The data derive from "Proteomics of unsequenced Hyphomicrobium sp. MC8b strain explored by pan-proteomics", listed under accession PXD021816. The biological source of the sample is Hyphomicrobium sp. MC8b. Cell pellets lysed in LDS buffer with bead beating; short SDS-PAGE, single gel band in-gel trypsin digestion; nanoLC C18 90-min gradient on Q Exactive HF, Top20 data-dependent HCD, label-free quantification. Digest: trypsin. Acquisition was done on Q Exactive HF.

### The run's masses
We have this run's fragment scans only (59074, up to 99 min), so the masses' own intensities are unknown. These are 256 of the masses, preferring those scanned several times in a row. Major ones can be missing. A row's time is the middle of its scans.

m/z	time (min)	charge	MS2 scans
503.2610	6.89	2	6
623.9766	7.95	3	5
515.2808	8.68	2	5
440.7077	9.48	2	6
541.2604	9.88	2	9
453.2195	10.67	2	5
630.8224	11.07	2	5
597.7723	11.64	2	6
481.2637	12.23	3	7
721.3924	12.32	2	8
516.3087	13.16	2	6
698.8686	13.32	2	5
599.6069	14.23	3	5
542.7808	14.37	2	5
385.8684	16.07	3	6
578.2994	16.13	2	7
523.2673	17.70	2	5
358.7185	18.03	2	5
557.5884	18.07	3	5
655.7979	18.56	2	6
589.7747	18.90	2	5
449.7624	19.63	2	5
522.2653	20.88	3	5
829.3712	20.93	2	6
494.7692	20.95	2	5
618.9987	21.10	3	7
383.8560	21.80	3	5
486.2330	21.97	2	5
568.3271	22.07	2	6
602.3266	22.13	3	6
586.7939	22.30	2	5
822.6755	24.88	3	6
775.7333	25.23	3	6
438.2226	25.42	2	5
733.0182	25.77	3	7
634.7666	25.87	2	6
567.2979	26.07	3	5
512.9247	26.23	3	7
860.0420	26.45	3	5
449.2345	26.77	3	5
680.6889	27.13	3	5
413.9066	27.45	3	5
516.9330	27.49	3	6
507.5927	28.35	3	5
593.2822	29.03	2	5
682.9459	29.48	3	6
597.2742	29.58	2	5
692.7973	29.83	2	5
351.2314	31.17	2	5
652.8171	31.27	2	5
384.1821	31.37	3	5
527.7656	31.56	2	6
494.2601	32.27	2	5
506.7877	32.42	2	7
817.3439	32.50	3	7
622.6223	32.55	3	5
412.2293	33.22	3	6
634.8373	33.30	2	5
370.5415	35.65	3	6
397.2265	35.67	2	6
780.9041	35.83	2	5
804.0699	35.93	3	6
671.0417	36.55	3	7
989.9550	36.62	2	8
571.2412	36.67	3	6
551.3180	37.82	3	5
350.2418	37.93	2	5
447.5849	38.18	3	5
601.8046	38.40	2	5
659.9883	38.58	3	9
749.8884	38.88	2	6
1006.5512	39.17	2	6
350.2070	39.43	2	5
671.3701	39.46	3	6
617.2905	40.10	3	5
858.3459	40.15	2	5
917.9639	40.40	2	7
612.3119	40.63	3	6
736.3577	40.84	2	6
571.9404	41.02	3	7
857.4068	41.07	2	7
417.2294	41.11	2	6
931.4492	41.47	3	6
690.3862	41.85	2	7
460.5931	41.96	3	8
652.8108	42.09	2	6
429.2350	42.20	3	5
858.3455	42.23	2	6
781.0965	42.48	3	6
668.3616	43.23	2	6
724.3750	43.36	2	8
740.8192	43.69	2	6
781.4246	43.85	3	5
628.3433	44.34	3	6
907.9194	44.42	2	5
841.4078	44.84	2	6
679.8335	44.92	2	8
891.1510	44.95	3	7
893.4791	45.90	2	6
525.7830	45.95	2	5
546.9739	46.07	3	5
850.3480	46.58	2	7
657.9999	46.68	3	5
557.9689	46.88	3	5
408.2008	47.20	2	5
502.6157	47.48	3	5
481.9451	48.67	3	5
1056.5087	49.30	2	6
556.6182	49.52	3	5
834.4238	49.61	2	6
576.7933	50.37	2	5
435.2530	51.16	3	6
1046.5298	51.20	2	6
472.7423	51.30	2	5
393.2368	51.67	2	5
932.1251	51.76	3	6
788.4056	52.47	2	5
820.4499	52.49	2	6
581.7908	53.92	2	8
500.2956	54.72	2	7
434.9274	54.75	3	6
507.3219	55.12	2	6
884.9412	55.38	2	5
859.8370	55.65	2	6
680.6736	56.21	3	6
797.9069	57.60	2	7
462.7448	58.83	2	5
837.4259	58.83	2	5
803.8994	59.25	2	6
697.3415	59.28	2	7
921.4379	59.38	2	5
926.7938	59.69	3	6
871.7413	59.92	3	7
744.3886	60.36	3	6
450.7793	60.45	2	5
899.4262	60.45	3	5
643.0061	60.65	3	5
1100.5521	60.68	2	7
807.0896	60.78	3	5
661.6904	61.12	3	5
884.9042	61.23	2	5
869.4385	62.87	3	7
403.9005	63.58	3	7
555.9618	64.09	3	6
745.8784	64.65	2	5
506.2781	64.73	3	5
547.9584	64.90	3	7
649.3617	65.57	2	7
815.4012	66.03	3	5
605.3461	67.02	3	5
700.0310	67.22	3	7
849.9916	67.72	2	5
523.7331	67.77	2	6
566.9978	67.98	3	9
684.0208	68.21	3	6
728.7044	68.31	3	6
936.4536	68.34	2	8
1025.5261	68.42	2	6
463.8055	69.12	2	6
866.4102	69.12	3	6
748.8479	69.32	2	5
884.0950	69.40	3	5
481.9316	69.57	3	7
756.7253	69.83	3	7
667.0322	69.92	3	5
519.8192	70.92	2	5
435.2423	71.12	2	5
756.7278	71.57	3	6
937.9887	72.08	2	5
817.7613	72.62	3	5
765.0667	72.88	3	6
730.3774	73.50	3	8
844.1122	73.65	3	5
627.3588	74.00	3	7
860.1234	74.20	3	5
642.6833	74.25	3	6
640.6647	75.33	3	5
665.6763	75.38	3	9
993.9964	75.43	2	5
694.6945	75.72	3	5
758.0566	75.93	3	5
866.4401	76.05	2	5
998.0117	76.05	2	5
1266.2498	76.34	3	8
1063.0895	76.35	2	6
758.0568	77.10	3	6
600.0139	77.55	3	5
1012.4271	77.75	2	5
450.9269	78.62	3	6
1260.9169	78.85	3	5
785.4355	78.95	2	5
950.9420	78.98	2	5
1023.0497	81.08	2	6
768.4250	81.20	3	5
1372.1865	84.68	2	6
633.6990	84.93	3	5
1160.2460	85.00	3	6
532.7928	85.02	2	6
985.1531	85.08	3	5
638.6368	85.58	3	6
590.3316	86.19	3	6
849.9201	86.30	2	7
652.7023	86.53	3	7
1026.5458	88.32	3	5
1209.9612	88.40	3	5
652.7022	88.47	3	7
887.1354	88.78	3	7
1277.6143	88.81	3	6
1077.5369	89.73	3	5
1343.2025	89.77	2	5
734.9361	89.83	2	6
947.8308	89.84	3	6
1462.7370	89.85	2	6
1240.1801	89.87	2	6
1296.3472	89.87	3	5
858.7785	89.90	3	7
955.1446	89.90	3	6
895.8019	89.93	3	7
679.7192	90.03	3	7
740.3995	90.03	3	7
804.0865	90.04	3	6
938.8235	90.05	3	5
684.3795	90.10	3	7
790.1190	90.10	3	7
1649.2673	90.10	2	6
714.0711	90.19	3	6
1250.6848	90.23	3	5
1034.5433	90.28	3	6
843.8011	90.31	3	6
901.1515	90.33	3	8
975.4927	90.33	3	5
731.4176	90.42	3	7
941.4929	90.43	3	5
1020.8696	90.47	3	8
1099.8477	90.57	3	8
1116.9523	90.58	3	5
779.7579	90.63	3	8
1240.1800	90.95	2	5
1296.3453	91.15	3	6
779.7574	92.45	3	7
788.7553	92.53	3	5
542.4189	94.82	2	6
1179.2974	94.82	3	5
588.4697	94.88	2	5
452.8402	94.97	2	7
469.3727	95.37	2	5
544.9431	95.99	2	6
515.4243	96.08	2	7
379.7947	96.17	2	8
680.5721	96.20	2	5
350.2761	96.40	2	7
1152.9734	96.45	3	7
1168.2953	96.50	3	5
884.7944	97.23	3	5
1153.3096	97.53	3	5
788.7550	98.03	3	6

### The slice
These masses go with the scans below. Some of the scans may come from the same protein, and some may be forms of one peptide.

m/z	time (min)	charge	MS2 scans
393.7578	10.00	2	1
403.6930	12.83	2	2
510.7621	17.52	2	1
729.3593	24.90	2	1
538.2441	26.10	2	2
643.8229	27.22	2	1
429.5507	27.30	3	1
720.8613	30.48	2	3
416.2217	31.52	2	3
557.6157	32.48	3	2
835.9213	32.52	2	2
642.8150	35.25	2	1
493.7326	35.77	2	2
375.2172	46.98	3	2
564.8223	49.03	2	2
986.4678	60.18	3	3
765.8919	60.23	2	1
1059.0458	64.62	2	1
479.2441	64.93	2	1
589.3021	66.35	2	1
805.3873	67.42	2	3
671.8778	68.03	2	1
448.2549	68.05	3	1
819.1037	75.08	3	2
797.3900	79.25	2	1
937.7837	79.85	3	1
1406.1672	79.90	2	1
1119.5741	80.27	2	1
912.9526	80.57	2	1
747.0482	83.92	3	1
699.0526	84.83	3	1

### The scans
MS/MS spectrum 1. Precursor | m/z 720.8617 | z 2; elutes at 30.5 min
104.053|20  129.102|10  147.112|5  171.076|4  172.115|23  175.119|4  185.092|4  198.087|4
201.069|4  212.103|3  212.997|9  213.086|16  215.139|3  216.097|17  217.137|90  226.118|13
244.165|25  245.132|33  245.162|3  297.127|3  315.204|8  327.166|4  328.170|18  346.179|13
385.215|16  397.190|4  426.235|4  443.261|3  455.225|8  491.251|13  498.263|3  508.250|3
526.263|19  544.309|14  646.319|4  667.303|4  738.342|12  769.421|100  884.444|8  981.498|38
Candidate sequences: {"MLTNPDPQTQAPK": "99%"}
Protein: Polyhydroxyalkanoate synthesis repressor PhaR (SAMN04488557_2763, A0A1I7NQ15, Hyphomicrobium facile)
Marked peaks:
104.053 → imm(M)
129.102 → y1-18
147.112 → y1
185.092 → internal PD-28
198.087 → internal TN-18
212.103 → internal NP
213.086 → internal PD
215.139 → internal LT
216.097 → internal TN
217.137 → a2
226.118 → internal PQ
244.165 → y2
245.132 → b2
315.204 → y3
327.166 → internal PQT
328.170 → b3-18
346.179 → b3
385.215 → y7(2+)
426.235 → y4-17
443.261 → y4
455.225 → internal PQTQ
491.251 → y9(2+)
526.263 → internal PQTQA
544.309 → y5
667.303 → internal PDPQTQ
769.421 → y7
884.444 → y8
981.498 → y9

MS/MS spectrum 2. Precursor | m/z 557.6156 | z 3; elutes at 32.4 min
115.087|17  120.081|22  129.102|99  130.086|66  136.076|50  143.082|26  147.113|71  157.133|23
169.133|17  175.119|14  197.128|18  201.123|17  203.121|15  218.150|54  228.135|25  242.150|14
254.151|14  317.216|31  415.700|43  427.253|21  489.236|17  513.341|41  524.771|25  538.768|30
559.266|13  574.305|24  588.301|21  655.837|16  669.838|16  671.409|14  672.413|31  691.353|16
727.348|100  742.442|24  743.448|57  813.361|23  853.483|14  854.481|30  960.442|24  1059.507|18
Candidate sequences: {"MVRGDRDFVVYDAK": "99%"}
Protein: Polyhydroxyalkanoate synthesis repressor PhaR (SAMN04488557_2763, A0A1I7NQ15, Hyphomicrobium facile)
Marked peaks:
120.081 → imm(F)
129.102 → y1-18
130.086 → y1-17
136.076 → imm(Y)
147.113 → y1
201.123 → y2-17
203.121 → a2
218.150 → y2
415.700 → b7(2+)
489.236 → b8(2+)
538.768 → b9(2+)
559.266 → b5
588.301 → b10(2+)
669.838 → b11(2+)
727.348 → b12(2+)
813.361 → b7-17
960.442 → b8-17
1059.507 → b9-17

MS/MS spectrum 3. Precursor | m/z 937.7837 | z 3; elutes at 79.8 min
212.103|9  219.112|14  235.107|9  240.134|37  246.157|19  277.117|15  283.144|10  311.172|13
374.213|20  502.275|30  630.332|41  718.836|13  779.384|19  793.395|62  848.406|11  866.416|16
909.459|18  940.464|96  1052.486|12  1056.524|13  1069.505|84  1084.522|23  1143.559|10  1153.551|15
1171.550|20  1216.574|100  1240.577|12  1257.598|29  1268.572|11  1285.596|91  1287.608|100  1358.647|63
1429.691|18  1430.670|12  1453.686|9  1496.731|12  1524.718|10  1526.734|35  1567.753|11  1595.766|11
Candidate sequences: {"FREQFASAFSNPAAAFEFYQQQAR": "99%"}
Protein: a variant or close relative of Polyhydroxyalkanoate synthesis repressor PhaR (SAMN04488557_2763, A0A1I7NQ15, Hyphomicrobium facile)
Marked peaks:
212.103 → internal NP
219.112 → internal FA
235.107 → internal FS
240.134 → internal PAA
246.157 → y2
277.117 → internal FE
311.172 → internal PAAA
374.213 → y3
502.275 → y4
630.332 → y5
718.836 → b13-17(2+)
779.384 → b6
793.395 → y6
848.406 → b7-18
866.416 → b7
940.464 → y7
1056.524 → a9
1069.505 → y8
1084.522 → b9
1143.559 → a10
1153.551 → b10-18
1171.550 → b10
1216.574 → y9
1257.598 → a11
1268.572 → b11-17
1285.596 → b11
1287.608 → y10
1358.647 → y11
1429.691 → y12
1453.686 → b13
1496.731 → a14
1524.718 → b14
1526.734 → y13
1595.766 → b15

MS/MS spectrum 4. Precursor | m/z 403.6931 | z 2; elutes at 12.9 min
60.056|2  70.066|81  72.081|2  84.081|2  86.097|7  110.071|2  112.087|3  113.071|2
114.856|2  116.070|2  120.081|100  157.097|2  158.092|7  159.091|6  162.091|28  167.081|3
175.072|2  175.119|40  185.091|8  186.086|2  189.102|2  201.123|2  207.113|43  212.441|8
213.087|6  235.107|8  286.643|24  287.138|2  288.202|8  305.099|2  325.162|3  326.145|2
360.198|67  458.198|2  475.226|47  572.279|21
Candidate sequences: {"FSPDGQR": "90%"}
Protein: Tol-Pal system protein TolB (tolB, A0A1I7MZV6, Hyphomicrobium facile)
Marked peaks:
70.066 → imm(P)
112.087 → imm(R-17)
120.081 → imm(F)
157.097 → internal SP-28
158.092 → y1-17
167.081 → internal SP-18
175.119 → y1
185.091 → internal SP
186.086 → internal GQ
207.113 → a2
213.087 → internal PD
235.107 → b2
286.643 → y5(2+)
360.198 → y3
458.198 → y4-17
475.226 → y4
572.279 → y5

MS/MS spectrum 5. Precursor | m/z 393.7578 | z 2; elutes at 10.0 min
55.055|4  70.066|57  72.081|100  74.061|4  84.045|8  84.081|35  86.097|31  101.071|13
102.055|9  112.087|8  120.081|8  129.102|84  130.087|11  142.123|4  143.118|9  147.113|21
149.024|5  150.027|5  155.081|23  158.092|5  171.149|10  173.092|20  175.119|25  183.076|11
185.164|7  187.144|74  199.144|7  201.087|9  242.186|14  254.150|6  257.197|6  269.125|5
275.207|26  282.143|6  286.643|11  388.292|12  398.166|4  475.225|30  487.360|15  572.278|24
Candidate sequences: {"EAVVIKK": "99%"}
Protein: Polyhydroxyalkanoate synthesis repressor PhaR (SAMN04488557_2763, A0A1I7NQ15, Hyphomicrobium facile)
Marked peaks:
72.081 → imm(V)
84.045 → imm(E-18)
84.081 → imm(K-17)
86.097 → imm(L/I)
102.055 → a1
129.102 → y1-18
130.087 → y1-17
147.113 → y1
173.092 → a2
183.076 → b2-18
201.087 → b2
257.197 → y2-18
275.207 → y2
282.143 → b3-18
388.292 → y3
487.360 → y4

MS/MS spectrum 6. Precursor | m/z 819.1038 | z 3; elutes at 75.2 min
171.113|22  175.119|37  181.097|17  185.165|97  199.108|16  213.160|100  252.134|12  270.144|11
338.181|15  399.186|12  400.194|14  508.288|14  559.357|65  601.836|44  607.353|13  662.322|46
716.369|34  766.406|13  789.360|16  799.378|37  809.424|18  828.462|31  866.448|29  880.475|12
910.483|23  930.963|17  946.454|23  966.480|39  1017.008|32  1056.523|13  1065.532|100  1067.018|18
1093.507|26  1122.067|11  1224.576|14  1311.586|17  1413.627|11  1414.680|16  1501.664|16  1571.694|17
Candidate sequences: unknown

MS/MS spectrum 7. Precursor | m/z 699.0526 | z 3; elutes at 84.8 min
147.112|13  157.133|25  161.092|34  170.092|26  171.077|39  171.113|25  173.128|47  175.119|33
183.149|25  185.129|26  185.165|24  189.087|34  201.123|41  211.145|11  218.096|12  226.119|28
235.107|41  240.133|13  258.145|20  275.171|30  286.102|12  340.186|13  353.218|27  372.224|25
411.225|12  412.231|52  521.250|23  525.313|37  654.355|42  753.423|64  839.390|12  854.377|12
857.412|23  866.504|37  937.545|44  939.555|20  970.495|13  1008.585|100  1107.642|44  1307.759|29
Candidate sequences: no reliable match

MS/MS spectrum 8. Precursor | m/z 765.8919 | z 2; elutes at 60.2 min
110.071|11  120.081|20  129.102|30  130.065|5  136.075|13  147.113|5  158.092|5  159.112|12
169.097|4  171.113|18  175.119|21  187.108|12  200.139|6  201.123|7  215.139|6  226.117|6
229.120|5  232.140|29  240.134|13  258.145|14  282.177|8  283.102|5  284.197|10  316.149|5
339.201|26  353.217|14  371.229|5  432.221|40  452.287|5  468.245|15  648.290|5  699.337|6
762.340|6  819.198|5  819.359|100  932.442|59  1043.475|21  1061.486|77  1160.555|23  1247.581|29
Candidate sequences: {"LGLSVEIGNTDAEGR": "99%"}
Protein: Leucyl aminopeptidase (SAMN04488557_0459, A0A1I7MVG0, Hyphomicrobium facile)
Marked peaks:
158.092 → y1-17
159.112 → internal SV-28
169.097 → internal SV-18
171.113 → b2
175.119 → y1
187.108 → internal SV
201.123 → internal LS
229.120 → internal VE
232.140 → y2
240.134 → internal GLS-18
258.145 → internal GLS
284.197 → b3
316.149 → internal SVE
353.217 → b4-18
371.229 → b4
432.221 → y4
452.287 → b5-18
648.290 → y6
762.340 → y7
819.359 → y8
932.442 → y9
1043.475 → y10-18
1061.486 → y10
1160.555 → y11
1247.581 → y12

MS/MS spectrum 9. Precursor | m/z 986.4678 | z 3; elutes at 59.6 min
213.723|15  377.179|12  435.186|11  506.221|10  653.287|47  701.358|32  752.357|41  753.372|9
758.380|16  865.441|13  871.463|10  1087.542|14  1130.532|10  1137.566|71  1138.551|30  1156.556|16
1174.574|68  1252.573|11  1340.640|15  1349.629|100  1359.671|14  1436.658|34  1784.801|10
Candidate sequences: {"RLTQSDGIDTSPSYSPDGSQIVFESDR": "99%"}
Protein: Tol-Pal system protein TolB (tolB, A0A1I7MZV6, Hyphomicrobium facile)
Marked peaks:
377.179 → y3
435.186 → internal SPSY
506.221 → y4
653.287 → y5
701.358 → b6
752.357 → y6
758.380 → b7
865.441 → y7
871.463 → b8
1087.542 → b10
1137.566 → y10
1156.556 → b11-18
1174.574 → b11
1252.573 → y11
1340.640 → b13-18
1349.629 → y12
1436.658 → y13

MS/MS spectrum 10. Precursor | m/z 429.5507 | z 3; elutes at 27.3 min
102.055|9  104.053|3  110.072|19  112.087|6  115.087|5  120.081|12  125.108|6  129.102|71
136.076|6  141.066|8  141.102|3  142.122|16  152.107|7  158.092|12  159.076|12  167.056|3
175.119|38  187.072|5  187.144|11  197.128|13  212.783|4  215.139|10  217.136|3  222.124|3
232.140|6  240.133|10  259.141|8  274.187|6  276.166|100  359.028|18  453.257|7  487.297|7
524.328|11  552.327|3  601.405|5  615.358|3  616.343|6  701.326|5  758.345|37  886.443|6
Candidate sequences: {"LTGEKGYFDTR": "99%"}
Protein: Tol-Pal system protein TolB (tolB, A0A1I7MZV6, Hyphomicrobium facile)
Marked peaks:
102.055 → imm(E)
112.087 → imm(R-17)
120.081 → imm(F)
136.076 → imm(Y)
141.066 → internal TG-18
158.092 → y1-17
159.076 → internal TG
175.119 → y1
187.072 → internal GE
187.144 → a2
197.128 → b2-18
215.139 → b2
259.141 → y2-17
276.166 → y2
701.326 → y5
758.345 → y6
886.443 → y7

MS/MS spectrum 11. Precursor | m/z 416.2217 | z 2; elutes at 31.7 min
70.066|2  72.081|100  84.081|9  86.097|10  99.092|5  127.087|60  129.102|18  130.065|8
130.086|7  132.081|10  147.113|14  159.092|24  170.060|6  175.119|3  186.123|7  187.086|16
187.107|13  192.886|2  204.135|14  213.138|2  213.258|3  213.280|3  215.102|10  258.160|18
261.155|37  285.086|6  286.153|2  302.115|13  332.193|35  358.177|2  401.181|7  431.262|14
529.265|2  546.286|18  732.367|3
Candidate sequences: {"VWDVAGGK": "99%"}
Protein: Tol-Pal system protein TolB (tolB, A0A1I7MZV6, Hyphomicrobium facile)
Marked peaks:
72.081 → imm(V)
84.081 → imm(K-17)
129.102 → y1-18
130.086 → y1-17
147.113 → y1
159.092 → imm(W)
186.123 → y2-18
187.107 → y2-17
204.135 → y2
215.102 → internal DV
258.160 → a2
261.155 → y3
286.153 → b2
302.115 → internal WD
332.193 → y4
358.177 → y7-17(2+)
401.181 → b3
431.262 → y5
529.265 → y6-17
546.286 → y6
732.367 → y7

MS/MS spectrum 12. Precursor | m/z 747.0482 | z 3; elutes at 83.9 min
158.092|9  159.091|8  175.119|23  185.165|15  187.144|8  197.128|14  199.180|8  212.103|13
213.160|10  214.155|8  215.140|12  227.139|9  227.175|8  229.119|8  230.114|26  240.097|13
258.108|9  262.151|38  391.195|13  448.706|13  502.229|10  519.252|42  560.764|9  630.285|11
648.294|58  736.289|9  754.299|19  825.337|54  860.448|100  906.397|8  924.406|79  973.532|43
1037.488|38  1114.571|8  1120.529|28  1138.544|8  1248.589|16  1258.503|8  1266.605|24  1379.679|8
Candidate sequences: {"N[+0.9840]GDDLTHAVLTQIIVEQESR": "98%"}
Protein: Polyhydroxyalkanoate synthesis repressor PhaR (SAMN04488557_2763, A0A1I7NQ15, Hyphomicrobium facile)
Marked peaks:
158.092 → y1-17
175.119 → y1
185.165 → internal VL-28
187.144 → internal LT-28
197.128 → internal LT-18
199.180 → internal II-28
212.103 → internal TQ-18
213.160 → internal VL
215.140 → internal LT
227.175 → internal II
229.119 → internal DL
230.114 → internal TQ
240.097 → internal EQ-18
258.108 → internal EQ
262.151 → y2
391.195 → y3
502.229 → y4-17
519.252 → y4
560.764 → b11-18(2+)
630.285 → y5-18
648.294 → y5
736.289 → b7-18
754.299 → b7
825.337 → b8
860.448 → y7
906.397 → b9-18
924.406 → b9
973.532 → y8
1037.488 → b10
1120.529 → b11-18
1138.544 → b11
1248.589 → b12-18
1266.605 → b12
1379.679 → b13

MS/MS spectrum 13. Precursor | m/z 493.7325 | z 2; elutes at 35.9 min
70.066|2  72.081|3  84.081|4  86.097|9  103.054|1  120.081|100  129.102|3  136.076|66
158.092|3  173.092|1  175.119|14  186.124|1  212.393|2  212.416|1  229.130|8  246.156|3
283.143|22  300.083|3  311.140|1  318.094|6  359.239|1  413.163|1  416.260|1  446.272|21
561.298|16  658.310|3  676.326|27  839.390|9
Candidate sequences: {"FYDDSIAR": "99%"}
Protein: Polyhydroxyalkanoate synthesis repressor PhaR (SAMN04488557_2763, A0A1I7NQ15, Hyphomicrobium facile)
Marked peaks:
86.097 → imm(L/I)
120.081 → imm(F)
136.076 → imm(Y)
158.092 → y1-17
175.119 → y1
229.130 → y2-17
246.156 → y2
283.143 → a2
300.083 → internal DDS-18
311.140 → b2
318.094 → internal DDS
359.239 → y3
446.272 → y4
561.298 → y5
658.310 → y6-18
676.326 → y6
839.390 → y7

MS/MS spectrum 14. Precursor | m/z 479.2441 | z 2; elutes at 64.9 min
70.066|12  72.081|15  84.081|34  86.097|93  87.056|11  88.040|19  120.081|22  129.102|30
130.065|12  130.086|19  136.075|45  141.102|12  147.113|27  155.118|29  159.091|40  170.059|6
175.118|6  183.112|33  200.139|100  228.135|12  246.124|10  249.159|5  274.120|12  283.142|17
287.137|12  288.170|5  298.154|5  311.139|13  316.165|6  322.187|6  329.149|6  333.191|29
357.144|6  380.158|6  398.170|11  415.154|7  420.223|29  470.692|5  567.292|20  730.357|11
Candidate sequences: {"NLYFSWK": "99%"}
Protein: Uncharacterized protein (SAMN04488557_1125, A0A1I7N2Y4, Hyphomicrobium facile)
Marked peaks:
84.081 → imm(K-17)
86.097 → imm(L/I)
87.056 → a1
120.081 → imm(F)
129.102 → y1-18
130.086 → y1-17
136.075 → imm(Y)
147.113 → y1
159.091 → imm(W)
200.139 → a2
228.135 → b2
246.124 → internal SW-28
274.120 → internal SW
283.142 → internal YF-28
311.139 → internal YF
316.165 → y2-17
333.191 → y2
380.158 → internal YFS-18
398.170 → internal YFS
420.223 → y3
567.292 → y4
730.357 → y5

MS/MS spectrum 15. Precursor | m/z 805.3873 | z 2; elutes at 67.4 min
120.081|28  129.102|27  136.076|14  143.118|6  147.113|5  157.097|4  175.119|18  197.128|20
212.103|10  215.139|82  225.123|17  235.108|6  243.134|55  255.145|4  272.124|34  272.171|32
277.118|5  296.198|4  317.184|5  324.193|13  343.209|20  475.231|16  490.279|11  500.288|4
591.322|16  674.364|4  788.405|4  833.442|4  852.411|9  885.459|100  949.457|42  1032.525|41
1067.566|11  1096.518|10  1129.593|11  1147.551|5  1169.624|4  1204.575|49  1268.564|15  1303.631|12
Candidate sequences: {"ELVGDFPNM[+15.9949]TFAPR": "99%"}
Protein: Tol-Pal system protein TolB (tolB, A0A1I7MZV6, Hyphomicrobium facile)
Marked peaks:
120.081 → imm(F)
129.102 → internal VG-28
157.097 → internal VG
175.119 → y1
212.103 → internal PN
215.139 → a2
225.123 → b2-18
243.134 → b2
255.145 → y2-17
272.124 → internal VGD
272.171 → y2
324.193 → b3-18
343.209 → y3
475.231 → y8(2+)
490.279 → y4
591.322 → y5
674.364 → y6-64
788.405 → y7-64
852.411 → y7
885.459 → y8-64
949.457 → y8
1032.525 → y9-64
1096.518 → y9
1147.551 → y10-64
1204.575 → y11-64
1268.564 → y11

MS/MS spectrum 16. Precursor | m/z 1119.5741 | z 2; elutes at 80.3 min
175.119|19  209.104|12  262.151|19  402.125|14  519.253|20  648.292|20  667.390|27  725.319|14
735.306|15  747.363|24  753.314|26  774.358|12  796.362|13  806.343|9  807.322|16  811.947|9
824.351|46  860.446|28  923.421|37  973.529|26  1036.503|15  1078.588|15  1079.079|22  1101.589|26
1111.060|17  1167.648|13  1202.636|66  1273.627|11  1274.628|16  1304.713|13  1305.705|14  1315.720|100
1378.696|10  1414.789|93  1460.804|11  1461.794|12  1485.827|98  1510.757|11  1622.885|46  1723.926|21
Against scan 12, the neutral mass is about 0.99 Da lighter. Shared peaks include scan 12's y1, y2, y4, y5, y7 and y8. Moved by the same mass: that scan's b7 to 753.314, b8 to 824.351, b9 to 923.421, b10 to 1036.503, b13 to 1378.696.
Candidate sequences: {"NGDDLTHAVLTQIIVEQESR": "99%"}
Protein: Polyhydroxyalkanoate synthesis repressor PhaR (SAMN04488557_2763, A0A1I7NQ15, Hyphomicrobium facile)
Marked peaks:
175.119 → y1
209.104 → internal HA
262.151 → y2
402.125 → b4
519.253 → y4
648.292 → y5
725.319 → a7
735.306 → b7-18
747.363 → y6
753.314 → b7
796.362 → a8
806.343 → b8-18
807.322 → b8-17
811.947 → y14(2+)
824.351 → b8
860.446 → y7
923.421 → b9
973.529 → y8
1036.503 → b10
1101.589 → y9
1111.060 → prec-17(2+)
1202.636 → y10
1315.720 → y11
1378.696 → b13
1414.789 → y12
1485.827 → y13
1622.885 → y14
1723.926 → y15

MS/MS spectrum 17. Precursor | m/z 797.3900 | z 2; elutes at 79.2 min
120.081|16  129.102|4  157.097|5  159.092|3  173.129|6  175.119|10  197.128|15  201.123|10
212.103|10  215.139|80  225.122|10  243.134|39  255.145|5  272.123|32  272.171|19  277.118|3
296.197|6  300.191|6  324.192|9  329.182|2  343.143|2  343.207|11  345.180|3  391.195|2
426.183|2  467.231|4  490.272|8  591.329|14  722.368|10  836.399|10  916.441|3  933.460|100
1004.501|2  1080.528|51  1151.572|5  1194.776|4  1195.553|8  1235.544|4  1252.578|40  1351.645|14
Against scan 15, the neutral mass is about 15.99 Da lighter. Recurring here: scan 15's b2, y1, y2, y3, y4 and y5. Shifted by that mass, divided by the ion's charge: scan 15's y7 to 836.399, y8 to 933.460, y8(2+) to 467.231, y9 to 1080.528, y11 to 1252.578.
Candidate sequences: {"ELVGDFPNMTFAPR": "99%"}
Protein: Tol-Pal system protein TolB (tolB, A0A1I7MZV6, Hyphomicrobium facile)
Marked peaks:
120.081 → imm(F)
129.102 → internal VG-28
157.097 → internal VG
175.119 → y1
212.103 → internal PN
215.139 → a2
225.122 → b2-18
243.134 → b2
255.145 → y2-17
272.123 → internal VGD
272.171 → y2
324.192 → b3-18
343.143 → internal PNM
343.207 → y3
467.231 → y8(2+)
490.272 → y4
591.329 → y5
722.368 → y6
836.399 → y7
916.441 → y8-17
933.460 → y8
1080.528 → y9
1195.553 → y10
1235.544 → y11-17
1252.578 → y11
1351.645 → y12

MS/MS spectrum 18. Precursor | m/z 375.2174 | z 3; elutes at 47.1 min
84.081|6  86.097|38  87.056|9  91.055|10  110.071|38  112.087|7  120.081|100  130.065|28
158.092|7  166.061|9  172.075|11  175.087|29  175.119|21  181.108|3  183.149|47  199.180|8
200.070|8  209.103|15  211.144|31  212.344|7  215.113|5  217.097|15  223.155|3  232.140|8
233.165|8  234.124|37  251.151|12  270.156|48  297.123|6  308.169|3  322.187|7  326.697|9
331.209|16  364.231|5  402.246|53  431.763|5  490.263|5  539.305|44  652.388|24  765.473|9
Candidate sequences: {"NFPLIHAVGR": "99%"}
Protein: Leucyl aminopeptidase (SAMN04488557_0459, A0A1I7MVG0, Hyphomicrobium facile)
Marked peaks:
86.097 → imm(L/I)
87.056 → a1
110.071 → imm(H)
112.087 → imm(R-17)
120.081 → imm(F)
158.092 → y1-17
175.119 → y1
181.108 → internal HA-28
183.149 → internal PL-28
209.103 → internal HA
211.144 → internal PL
215.113 → y2-17
223.155 → internal IH-28
232.140 → y2
234.124 → a2
251.151 → internal IH
270.156 → y5(2+)
308.169 → internal HAV
322.187 → internal IHA
326.697 → y6(2+)
331.209 → y3
364.231 → internal LIH
402.246 → y4
431.763 → y8(2+)
539.305 → y5
652.388 → y6
765.473 → y7

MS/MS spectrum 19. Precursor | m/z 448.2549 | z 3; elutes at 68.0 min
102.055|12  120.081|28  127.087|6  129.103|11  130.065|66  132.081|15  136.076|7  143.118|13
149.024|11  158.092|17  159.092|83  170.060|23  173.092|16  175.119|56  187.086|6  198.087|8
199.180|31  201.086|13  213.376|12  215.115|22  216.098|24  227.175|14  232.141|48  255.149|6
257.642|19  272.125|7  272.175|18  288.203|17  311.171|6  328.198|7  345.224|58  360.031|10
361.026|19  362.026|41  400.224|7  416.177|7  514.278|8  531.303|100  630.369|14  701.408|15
Candidate sequences: {"IINTAEAVWLGR": "99%"}
Protein: Leucyl aminopeptidase (SAMN04488557_0459, A0A1I7MVG0, Hyphomicrobium facile)
Marked peaks:
102.055 → imm(E)
158.092 → y1-17
159.092 → imm(W)
173.092 → internal TA
175.119 → y1
198.087 → internal NT-18
199.180 → a2
201.086 → internal AE
215.115 → y2-17
216.098 → internal NT
227.175 → b2
232.141 → y2
257.642 → y4-17(2+)
272.125 → internal AEA
328.198 → y3-17
345.224 → y3
416.177 → internal NTAE
514.278 → y4-17
531.303 → y4
630.369 → y5
701.408 → y6

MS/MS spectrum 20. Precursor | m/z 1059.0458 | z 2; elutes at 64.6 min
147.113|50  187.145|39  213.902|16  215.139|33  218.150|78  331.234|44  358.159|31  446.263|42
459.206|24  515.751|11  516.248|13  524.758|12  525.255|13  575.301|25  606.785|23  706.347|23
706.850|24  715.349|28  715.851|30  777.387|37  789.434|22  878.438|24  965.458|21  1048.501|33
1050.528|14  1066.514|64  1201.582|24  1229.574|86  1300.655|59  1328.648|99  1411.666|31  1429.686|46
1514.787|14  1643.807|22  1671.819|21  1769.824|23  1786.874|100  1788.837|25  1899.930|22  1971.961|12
Candidate sequences: {"RLYNTETSTYVTLEDLAK": "99%"}
Protein: Polyhydroxyalkanoate synthesis repressor PhaR (SAMN04488557_2763, A0A1I7NQ15, Hyphomicrobium facile)
Marked peaks:
147.113 → y1
187.145 → internal TL-28
215.139 → internal TL
218.150 → y2
331.234 → y3
358.159 → internal LED
446.263 → y4
459.206 → internal TLED
524.758 → b9-18(2+)
525.255 → b9-17(2+)
575.301 → y5
606.785 → b10-17(2+)
706.347 → b12-18(2+)
706.850 → b12-17(2+)
715.349 → b12(2+)
715.851 → b12(2+) isotope
777.387 → b6
789.434 → y7
878.438 → b7
965.458 → b8
1048.501 → b9-18
1050.528 → prec-17(2+)
1066.514 → b9
1201.582 → a10
1229.574 → b10
1300.655 → a11
1328.648 → b11
1411.666 → b12-18
1429.686 → b12
1671.819 → b14
1769.824 → b15-17
1786.874 → b15
1899.930 → b16

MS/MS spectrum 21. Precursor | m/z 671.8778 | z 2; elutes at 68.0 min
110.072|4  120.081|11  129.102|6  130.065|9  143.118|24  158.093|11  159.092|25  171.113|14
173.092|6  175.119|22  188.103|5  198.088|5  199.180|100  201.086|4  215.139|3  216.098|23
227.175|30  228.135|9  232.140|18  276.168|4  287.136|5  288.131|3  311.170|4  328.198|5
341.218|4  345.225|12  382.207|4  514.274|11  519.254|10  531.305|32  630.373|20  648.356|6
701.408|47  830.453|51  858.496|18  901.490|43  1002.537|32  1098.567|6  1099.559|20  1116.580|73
The same neutral mass as scan 19, at another charge and at about the same time. Shared peaks include scan 19's b2, y1, y2, y3, y4, y5 and y6.
Candidate sequences: {"IINTAEAVWLGR": "99%"}
Protein: Leucyl aminopeptidase (SAMN04488557_0459, A0A1I7MVG0, Hyphomicrobium facile)
Marked peaks:
143.118 → internal AV-28
158.093 → y1-17
159.092 → imm(W)
171.113 → internal AV
173.092 → internal TA
175.119 → y1
188.103 → internal NT-28
198.088 → internal NT-18
199.180 → a2
201.086 → internal AE
216.098 → internal NT
227.175 → b2
228.135 → internal IN
232.140 → y2
287.136 → internal NTA
328.198 → y3-17
341.218 → b3
345.225 → y3
514.274 → y4-17
531.305 → y4
630.373 → y5
701.408 → y6
830.453 → y7
901.490 → y8
1002.537 → y9
1098.567 → y10-18
1099.559 → y10-17
1116.580 → y10

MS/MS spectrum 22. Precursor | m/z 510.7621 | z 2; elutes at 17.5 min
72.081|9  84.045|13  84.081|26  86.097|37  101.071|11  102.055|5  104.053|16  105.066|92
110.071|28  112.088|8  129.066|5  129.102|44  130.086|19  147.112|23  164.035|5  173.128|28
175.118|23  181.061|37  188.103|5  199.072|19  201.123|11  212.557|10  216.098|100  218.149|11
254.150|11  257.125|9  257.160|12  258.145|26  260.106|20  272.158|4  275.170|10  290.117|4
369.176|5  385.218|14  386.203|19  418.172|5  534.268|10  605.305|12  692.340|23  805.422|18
Candidate sequences: {"SQLSAMQQK": "99%"}
Protein: Polyhydroxyalkanoate synthesis repressor PhaR (SAMN04488557_2763, A0A1I7NQ15, Hyphomicrobium facile)
Marked peaks:
84.045 → imm(Q-17)
84.081 → imm(K-17)
86.097 → imm(L/I)
101.071 → imm(Q)
104.053 → imm(M)
129.102 → y1-18
130.086 → y1-17
147.112 → y1
173.128 → internal LS-28
188.103 → a2
199.072 → b2-17
201.123 → internal LS
216.098 → b2
254.150 → internal LSA-18
257.125 → internal QQ
257.160 → y2-18
258.145 → y2-17
260.106 → internal MQ
272.158 → internal LSA
275.170 → y2
290.117 → internal SAM
385.218 → y3-18
386.203 → y3-17
418.172 → internal SAMQ
534.268 → y4
605.305 → y5
692.340 → y6
805.422 → y7

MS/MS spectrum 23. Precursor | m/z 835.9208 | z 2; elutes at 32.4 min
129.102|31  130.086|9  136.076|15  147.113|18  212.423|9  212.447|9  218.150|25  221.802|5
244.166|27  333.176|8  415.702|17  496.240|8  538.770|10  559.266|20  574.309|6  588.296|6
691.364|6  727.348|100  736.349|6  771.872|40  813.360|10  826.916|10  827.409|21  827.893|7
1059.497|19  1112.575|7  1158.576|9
Same neutral mass as scan 2, at another charge and at about the same time. The peaks in common include scan 2's b5, b7(2+), b9(2+), b12(2+), y1 and y2.
Candidate sequences: {"MVRGDRDFVVYDAK": "99%"}
Protein: Polyhydroxyalkanoate synthesis repressor PhaR (SAMN04488557_2763, A0A1I7NQ15, Hyphomicrobium facile)
Marked peaks:
129.102 → y1-18
130.086 → y1-17
136.076 → imm(Y)
147.113 → y1
218.150 → y2
333.176 → y3
415.702 → b7(2+)
496.240 → y4
538.770 → b9(2+)
559.266 → b5
727.348 → b12(2+)
813.360 → b7-17
826.916 → prec-18(2+)
827.409 → prec-17(2+)
1059.497 → b9-17
1112.575 → y9
1158.576 → b10-17

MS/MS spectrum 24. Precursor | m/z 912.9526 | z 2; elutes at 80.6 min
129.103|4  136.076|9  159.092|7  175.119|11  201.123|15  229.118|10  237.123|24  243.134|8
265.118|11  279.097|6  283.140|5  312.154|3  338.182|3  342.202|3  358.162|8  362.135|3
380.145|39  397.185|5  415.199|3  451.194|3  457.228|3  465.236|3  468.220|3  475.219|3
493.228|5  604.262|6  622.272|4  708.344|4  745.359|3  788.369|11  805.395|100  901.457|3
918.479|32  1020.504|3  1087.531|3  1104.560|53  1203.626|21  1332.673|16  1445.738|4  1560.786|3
Candidate sequences: {"TYDIEVWLPGQNAYR": "99%"}
Marked peaks:
136.076 → imm(Y)
159.092 → imm(W)
175.119 → y1
201.123 → internal DI-28
229.118 → internal DI
237.123 → a2
243.134 → internal IE
265.118 → b2
279.097 → internal YD
283.140 → internal PGQ
338.182 → y2
342.202 → internal IEV
358.162 → internal DIE
362.135 → b3-18
380.145 → b3
397.185 → internal PGQN
415.199 → internal EVW
457.228 → internal DIEV
465.236 → a4
468.220 → internal PGQNA
475.219 → b4-18
493.228 → b4
604.262 → b5-18
622.272 → b5
708.344 → y6
788.369 → y7-17
805.395 → y7
901.457 → y8-17
918.479 → y8
1020.504 → b8
1087.531 → y9-17
1104.560 → y9
1203.626 → y10
1332.673 → y11
1560.786 → y13

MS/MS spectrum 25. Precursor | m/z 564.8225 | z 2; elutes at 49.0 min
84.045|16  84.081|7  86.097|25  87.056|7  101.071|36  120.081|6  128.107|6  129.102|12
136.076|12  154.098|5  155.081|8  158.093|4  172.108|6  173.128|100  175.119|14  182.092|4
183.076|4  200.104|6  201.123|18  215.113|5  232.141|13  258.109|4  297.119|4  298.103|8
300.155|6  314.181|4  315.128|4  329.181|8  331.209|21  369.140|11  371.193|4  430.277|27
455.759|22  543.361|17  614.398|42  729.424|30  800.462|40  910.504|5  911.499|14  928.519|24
Candidate sequences: {"SIQADALVVGR": "99%"}
Protein: Tol-Pal system protein TolB (tolB, A0A1I7MZV6, Hyphomicrobium facile)
Marked peaks:
84.045 → imm(Q-17)
86.097 → imm(L/I)
101.071 → imm(Q)
158.093 → y1-17
172.108 → internal QA-28
173.128 → a2
175.119 → y1
200.104 → internal QA
201.123 → b2
215.113 → y2-17
232.141 → y2
258.109 → internal ADA
300.155 → internal DAL
314.181 → y3-17
315.128 → internal QAD
329.181 → b3
331.209 → y3
371.193 → internal ADAL
430.277 → y4
455.759 → y9-18(2+)
543.361 → y5
614.398 → y6
729.424 → y7
800.462 → y8
910.504 → y9-18
911.499 → y9-17
928.519 → y9

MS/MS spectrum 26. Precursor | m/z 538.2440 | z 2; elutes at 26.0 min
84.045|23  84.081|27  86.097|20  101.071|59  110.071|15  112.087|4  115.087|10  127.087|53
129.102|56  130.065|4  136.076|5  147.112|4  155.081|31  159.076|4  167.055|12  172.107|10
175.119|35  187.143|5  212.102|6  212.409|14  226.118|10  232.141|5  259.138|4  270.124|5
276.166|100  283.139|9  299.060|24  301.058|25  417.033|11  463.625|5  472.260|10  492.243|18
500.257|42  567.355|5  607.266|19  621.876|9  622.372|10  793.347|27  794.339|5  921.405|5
Candidate sequences: none found

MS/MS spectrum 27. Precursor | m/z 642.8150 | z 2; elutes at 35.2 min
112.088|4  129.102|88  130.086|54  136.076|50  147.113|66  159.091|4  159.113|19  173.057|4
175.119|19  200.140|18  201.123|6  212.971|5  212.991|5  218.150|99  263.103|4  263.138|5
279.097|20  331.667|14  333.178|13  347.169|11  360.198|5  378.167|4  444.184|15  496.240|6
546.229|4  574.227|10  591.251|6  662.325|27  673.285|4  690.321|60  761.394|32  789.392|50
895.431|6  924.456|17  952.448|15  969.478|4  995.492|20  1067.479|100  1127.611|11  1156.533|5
Compared with scan 2, this peptide measures about 386.21 Da lighter. Recurring here: that scan's y1 and y2. Shifted by that mass: scan 2's b5 to 173.057 (b2 here).
Candidate sequences: {"GDRDFVVYDAK": "99%"}
Protein: Polyhydroxyalkanoate synthesis repressor PhaR (SAMN04488557_2763, A0A1I7NQ15, Hyphomicrobium facile)
Marked peaks:
112.088 → imm(R-17)
129.102 → y1-18
130.086 → y1-17
136.076 → imm(Y)
147.113 → y1
173.057 → b2
200.140 → y2-18
201.123 → y2-17
218.150 → y2
263.103 → internal DF
263.138 → internal VY
279.097 → internal YD
333.178 → y3
378.167 → internal VYD
444.184 → b4
496.240 → y4
574.227 → b5-17
591.251 → b5
662.325 → a6
690.321 → b6
761.394 → a7
789.392 → b7
924.456 → a8
952.448 → b8
1067.479 → b9

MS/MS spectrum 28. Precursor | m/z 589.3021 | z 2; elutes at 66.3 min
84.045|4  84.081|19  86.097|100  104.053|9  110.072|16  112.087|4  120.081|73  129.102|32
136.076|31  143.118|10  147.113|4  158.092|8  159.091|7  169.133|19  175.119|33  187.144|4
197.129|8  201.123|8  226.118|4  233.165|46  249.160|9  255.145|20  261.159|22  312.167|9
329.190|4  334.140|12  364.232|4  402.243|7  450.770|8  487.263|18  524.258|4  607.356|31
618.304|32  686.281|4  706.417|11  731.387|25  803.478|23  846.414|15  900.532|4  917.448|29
Candidate sequences: {"LFADIMGSAPR": "90%"}
Protein: Bifunctional glutamine synthetase adenylyltransferase/adenylyl-removing enzyme (glnE, N0BD66, Hyphomicrobium denitrificans)
Marked peaks:
86.097 → imm(L/I)
104.053 → imm(M)
112.087 → imm(R-17)
120.081 → imm(F)
158.092 → y1-17
175.119 → y1
233.165 → a2
255.145 → y2-17
261.159 → b2
334.140 → internal FAD
487.263 → y5
618.304 → y6
731.387 → y7
846.414 → y8
917.448 → y9

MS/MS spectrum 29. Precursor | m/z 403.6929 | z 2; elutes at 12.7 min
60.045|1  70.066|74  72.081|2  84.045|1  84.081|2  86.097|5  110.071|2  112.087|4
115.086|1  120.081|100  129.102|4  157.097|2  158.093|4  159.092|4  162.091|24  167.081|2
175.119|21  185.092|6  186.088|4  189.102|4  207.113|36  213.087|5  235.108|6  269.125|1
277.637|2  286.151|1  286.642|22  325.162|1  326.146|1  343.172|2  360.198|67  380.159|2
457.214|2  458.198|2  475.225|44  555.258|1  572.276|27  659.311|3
Same precursor as scan 4 and at about the same time. The peaks in common include that scan's b2, y1, y3, y4, y5 and y5(2+).
Candidate sequences: {"FSPDGQR": "99%"}
Protein: Tol-Pal system protein TolB (tolB, A0A1I7MZV6, Hyphomicrobium facile)
Marked peaks:
60.045 → imm(S)
70.066 → imm(P)
84.045 → imm(Q-17)
112.087 → imm(R-17)
120.081 → imm(F)
157.097 → internal SP-28
158.093 → y1-17
167.081 → internal SP-18
175.119 → y1
185.092 → internal SP
186.088 → internal GQ
207.113 → a2
213.087 → internal PD
235.108 → b2
277.637 → y5-18(2+)
286.151 → y2-17
286.642 → y5(2+)
343.172 → y3-17
360.198 → y3
457.214 → y4-18
458.198 → y4-17
475.225 → y4
572.276 → y5
659.311 → y6

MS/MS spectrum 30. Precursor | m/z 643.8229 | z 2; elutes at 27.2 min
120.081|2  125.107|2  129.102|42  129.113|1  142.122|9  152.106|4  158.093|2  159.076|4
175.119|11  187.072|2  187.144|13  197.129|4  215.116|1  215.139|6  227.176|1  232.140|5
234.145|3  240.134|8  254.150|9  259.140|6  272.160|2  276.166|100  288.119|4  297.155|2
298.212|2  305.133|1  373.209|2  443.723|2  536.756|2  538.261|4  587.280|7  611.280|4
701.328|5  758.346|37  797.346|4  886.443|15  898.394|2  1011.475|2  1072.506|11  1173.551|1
Same neutral mass as scan 10, at another charge and at about the same time. Recurring here: that scan's b2, y1, y2, y5, y6 and y7.
Candidate sequences: {"LTGEKGYFDTR": "99%"}
Protein: Tol-Pal system protein TolB (tolB, A0A1I7MZV6, Hyphomicrobium facile)
Marked peaks:
120.081 → imm(F)
129.113 → imm(R)
158.093 → y1-17
159.076 → internal TG
175.119 → y1
187.072 → internal GE
187.144 → a2
197.129 → b2-18
215.139 → b2
254.150 → b3-18
259.140 → y2-17
272.160 → b3
276.166 → y2
288.119 → internal TGE
443.723 → y7(2+)
536.756 → y9(2+)
538.261 → y4
587.280 → y10(2+)
701.328 → y5
758.346 → y6
886.443 → y7
1011.475 → b9
1072.506 → y9
1173.551 → y10

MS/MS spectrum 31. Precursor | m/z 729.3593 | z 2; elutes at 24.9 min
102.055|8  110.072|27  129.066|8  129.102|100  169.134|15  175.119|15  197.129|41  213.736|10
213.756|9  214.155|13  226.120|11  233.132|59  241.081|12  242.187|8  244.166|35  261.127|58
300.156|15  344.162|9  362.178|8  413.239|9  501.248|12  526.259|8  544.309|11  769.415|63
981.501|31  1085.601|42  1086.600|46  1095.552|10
Candidate sequences: {"M[+15.9949]LTNPDPQTQAPK at M+1": "99%"}
Protein: Polyhydroxyalkanoate synthesis repressor PhaR (SAMN04488557_2763, A0A1I7NQ15, Hyphomicrobium facile)
Marked peaks:
129.102 → y1-18
197.129 → b2-64
226.120 → internal PQ
233.132 → a2
244.166 → y2
261.127 → b2
344.162 → b3-18
362.178 → b3
526.259 → internal PQTQA
544.309 → y5
769.415 → y7
981.501 → y9
1095.552 → y10

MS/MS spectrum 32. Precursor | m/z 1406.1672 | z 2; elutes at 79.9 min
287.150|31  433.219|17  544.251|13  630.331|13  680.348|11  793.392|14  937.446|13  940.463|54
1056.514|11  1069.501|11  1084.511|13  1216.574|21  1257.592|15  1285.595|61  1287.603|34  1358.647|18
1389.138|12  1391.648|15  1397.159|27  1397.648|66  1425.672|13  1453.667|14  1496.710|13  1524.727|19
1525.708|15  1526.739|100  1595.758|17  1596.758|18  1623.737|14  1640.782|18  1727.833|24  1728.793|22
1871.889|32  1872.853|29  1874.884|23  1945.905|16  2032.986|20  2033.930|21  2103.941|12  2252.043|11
Same neutral mass as scan 3, in a different charge state and at about the same time. Shared peaks include that scan's y5, y6, y7, y8, y9, y10, y11 and y13.
Candidate sequences: {"FREQFASAFSNPAAAFEFYQQQAR": "99%"}
Protein: a variant or close relative of Polyhydroxyalkanoate synthesis repressor PhaR (SAMN04488557_2763, A0A1I7NQ15, Hyphomicrobium facile)
Marked peaks:
287.150 → b2-17
433.219 → b3
544.251 → b4-17
630.331 → y5
793.392 → y6
937.446 → b8
940.463 → y7
1069.501 → y8
1084.511 → b9
1216.574 → y9
1257.592 → a11
1285.595 → b11
1287.603 → y10
1358.647 → y11
1397.159 → prec-18(2+)
1397.648 → prec-17(2+)
1453.667 → b13
1524.727 → b14
1526.739 → y13
1595.758 → b15
1596.758 → b15 isotope
1623.737 → y14-17
1640.782 → y14
1727.833 → y15
1871.889 → b17
1874.884 → y16
1945.905 → y17
2032.986 → y18

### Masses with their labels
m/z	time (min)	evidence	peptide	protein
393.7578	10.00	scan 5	EAVVIKK	Polyhydroxyalkanoate synthesis repressor PhaR (A0A1I7NQ15)
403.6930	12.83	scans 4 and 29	FSPDGQR	tolB
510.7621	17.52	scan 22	SQLSAMQQK	Polyhydroxyalkanoate synthesis repressor PhaR (A0A1I7NQ15)
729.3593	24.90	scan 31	M[+15.9949]LTNPDPQTQAPK at M+1	Polyhydroxyalkanoate synthesis repressor PhaR (A0A1I7NQ15)
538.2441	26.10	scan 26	unassigned	-
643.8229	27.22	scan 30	LTGEKGYFDTR	tolB
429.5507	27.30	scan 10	LTGEKGYFDTR	tolB
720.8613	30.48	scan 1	MLTNPDPQTQAPK	Polyhydroxyalkanoate synthesis repressor PhaR (A0A1I7NQ15)
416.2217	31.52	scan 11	VWDVAGGK	tolB
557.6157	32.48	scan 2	MVRGDRDFVVYDAK	Polyhydroxyalkanoate synthesis repressor PhaR (A0A1I7NQ15)
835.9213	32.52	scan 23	MVRGDRDFVVYDAK	Polyhydroxyalkanoate synthesis repressor PhaR (A0A1I7NQ15)
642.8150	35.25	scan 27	GDRDFVVYDAK	Polyhydroxyalkanoate synthesis repressor PhaR (A0A1I7NQ15)
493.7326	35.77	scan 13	FYDDSIAR	Polyhydroxyalkanoate synthesis repressor PhaR (A0A1I7NQ15)
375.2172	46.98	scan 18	NFPLIHAVGR	Leucyl aminopeptidase (A0A1I7MVG0)
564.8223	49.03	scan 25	SIQADALVVGR	tolB
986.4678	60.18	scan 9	RLTQSDGIDTSPSYSPDGSQIVFESDR	tolB
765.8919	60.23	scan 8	LGLSVEIGNTDAEGR	Leucyl aminopeptidase (A0A1I7MVG0)
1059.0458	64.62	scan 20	RLYNTETSTYVTLEDLAK	Polyhydroxyalkanoate synthesis repressor PhaR (A0A1I7NQ15)
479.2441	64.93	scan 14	NLYFSWK	Uncharacterized protein (A0A1I7N2Y4)
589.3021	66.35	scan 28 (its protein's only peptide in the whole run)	LFADIMGSAPR	glnE (rests on one peptide)
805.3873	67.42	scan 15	ELVGDFPNM[+15.9949]TFAPR	tolB
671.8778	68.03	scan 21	IINTAEAVWLGR	Leucyl aminopeptidase (A0A1I7MVG0)
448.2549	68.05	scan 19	IINTAEAVWLGR	Leucyl aminopeptidase (A0A1I7MVG0)
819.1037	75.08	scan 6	unassigned	-
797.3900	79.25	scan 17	ELVGDFPNMTFAPR	tolB
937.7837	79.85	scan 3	FREQFASAFSNPAAAFEFYQQQAR	a variant or close relative of Polyhydroxyalkanoate synthesis repressor PhaR (A0A1I7NQ15)
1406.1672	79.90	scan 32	FREQFASAFSNPAAAFEFYQQQAR	a variant or close relative of Polyhydroxyalkanoate synthesis repressor PhaR (A0A1I7NQ15)
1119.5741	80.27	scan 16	NGDDLTHAVLTQIIVEQESR	Polyhydroxyalkanoate synthesis repressor PhaR (A0A1I7NQ15)
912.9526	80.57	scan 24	TYDIEVWLPGQNAYR	-
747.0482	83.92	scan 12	N[+0.9840]GDDLTHAVLTQIIVEQESR	Polyhydroxyalkanoate synthesis repressor PhaR (A0A1I7NQ15)
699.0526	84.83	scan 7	unassigned	-

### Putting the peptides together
- Scans 1, 2, 3, 5, 12, 13, 16, 20, 22, 23, 27, 31 and 32: 9 peptides of Polyhydroxyalkanoate synthesis repressor PhaR (SAMN04488557_2763, A0A1I7NQ15, Hyphomicrobium facile) or of its close relatives.
- Scans 4, 9, 10, 11, 15, 17, 25, 29 and 30: 6 peptides of Tol-Pal system protein TolB (tolB, A0A1I7MZV6, Hyphomicrobium facile). These scans cover residues 105-115, 130-137, 166-176, 248-268 and 294-320 of its 445 residues.
- Scans 8, 18, 19 and 21: 3 peptides of Leucyl aminopeptidase (SAMN04488557_0459, A0A1I7MVG0, Hyphomicrobium facile). These scans cover residues 152-163, 205-214 and 312-326 of its 473 residues.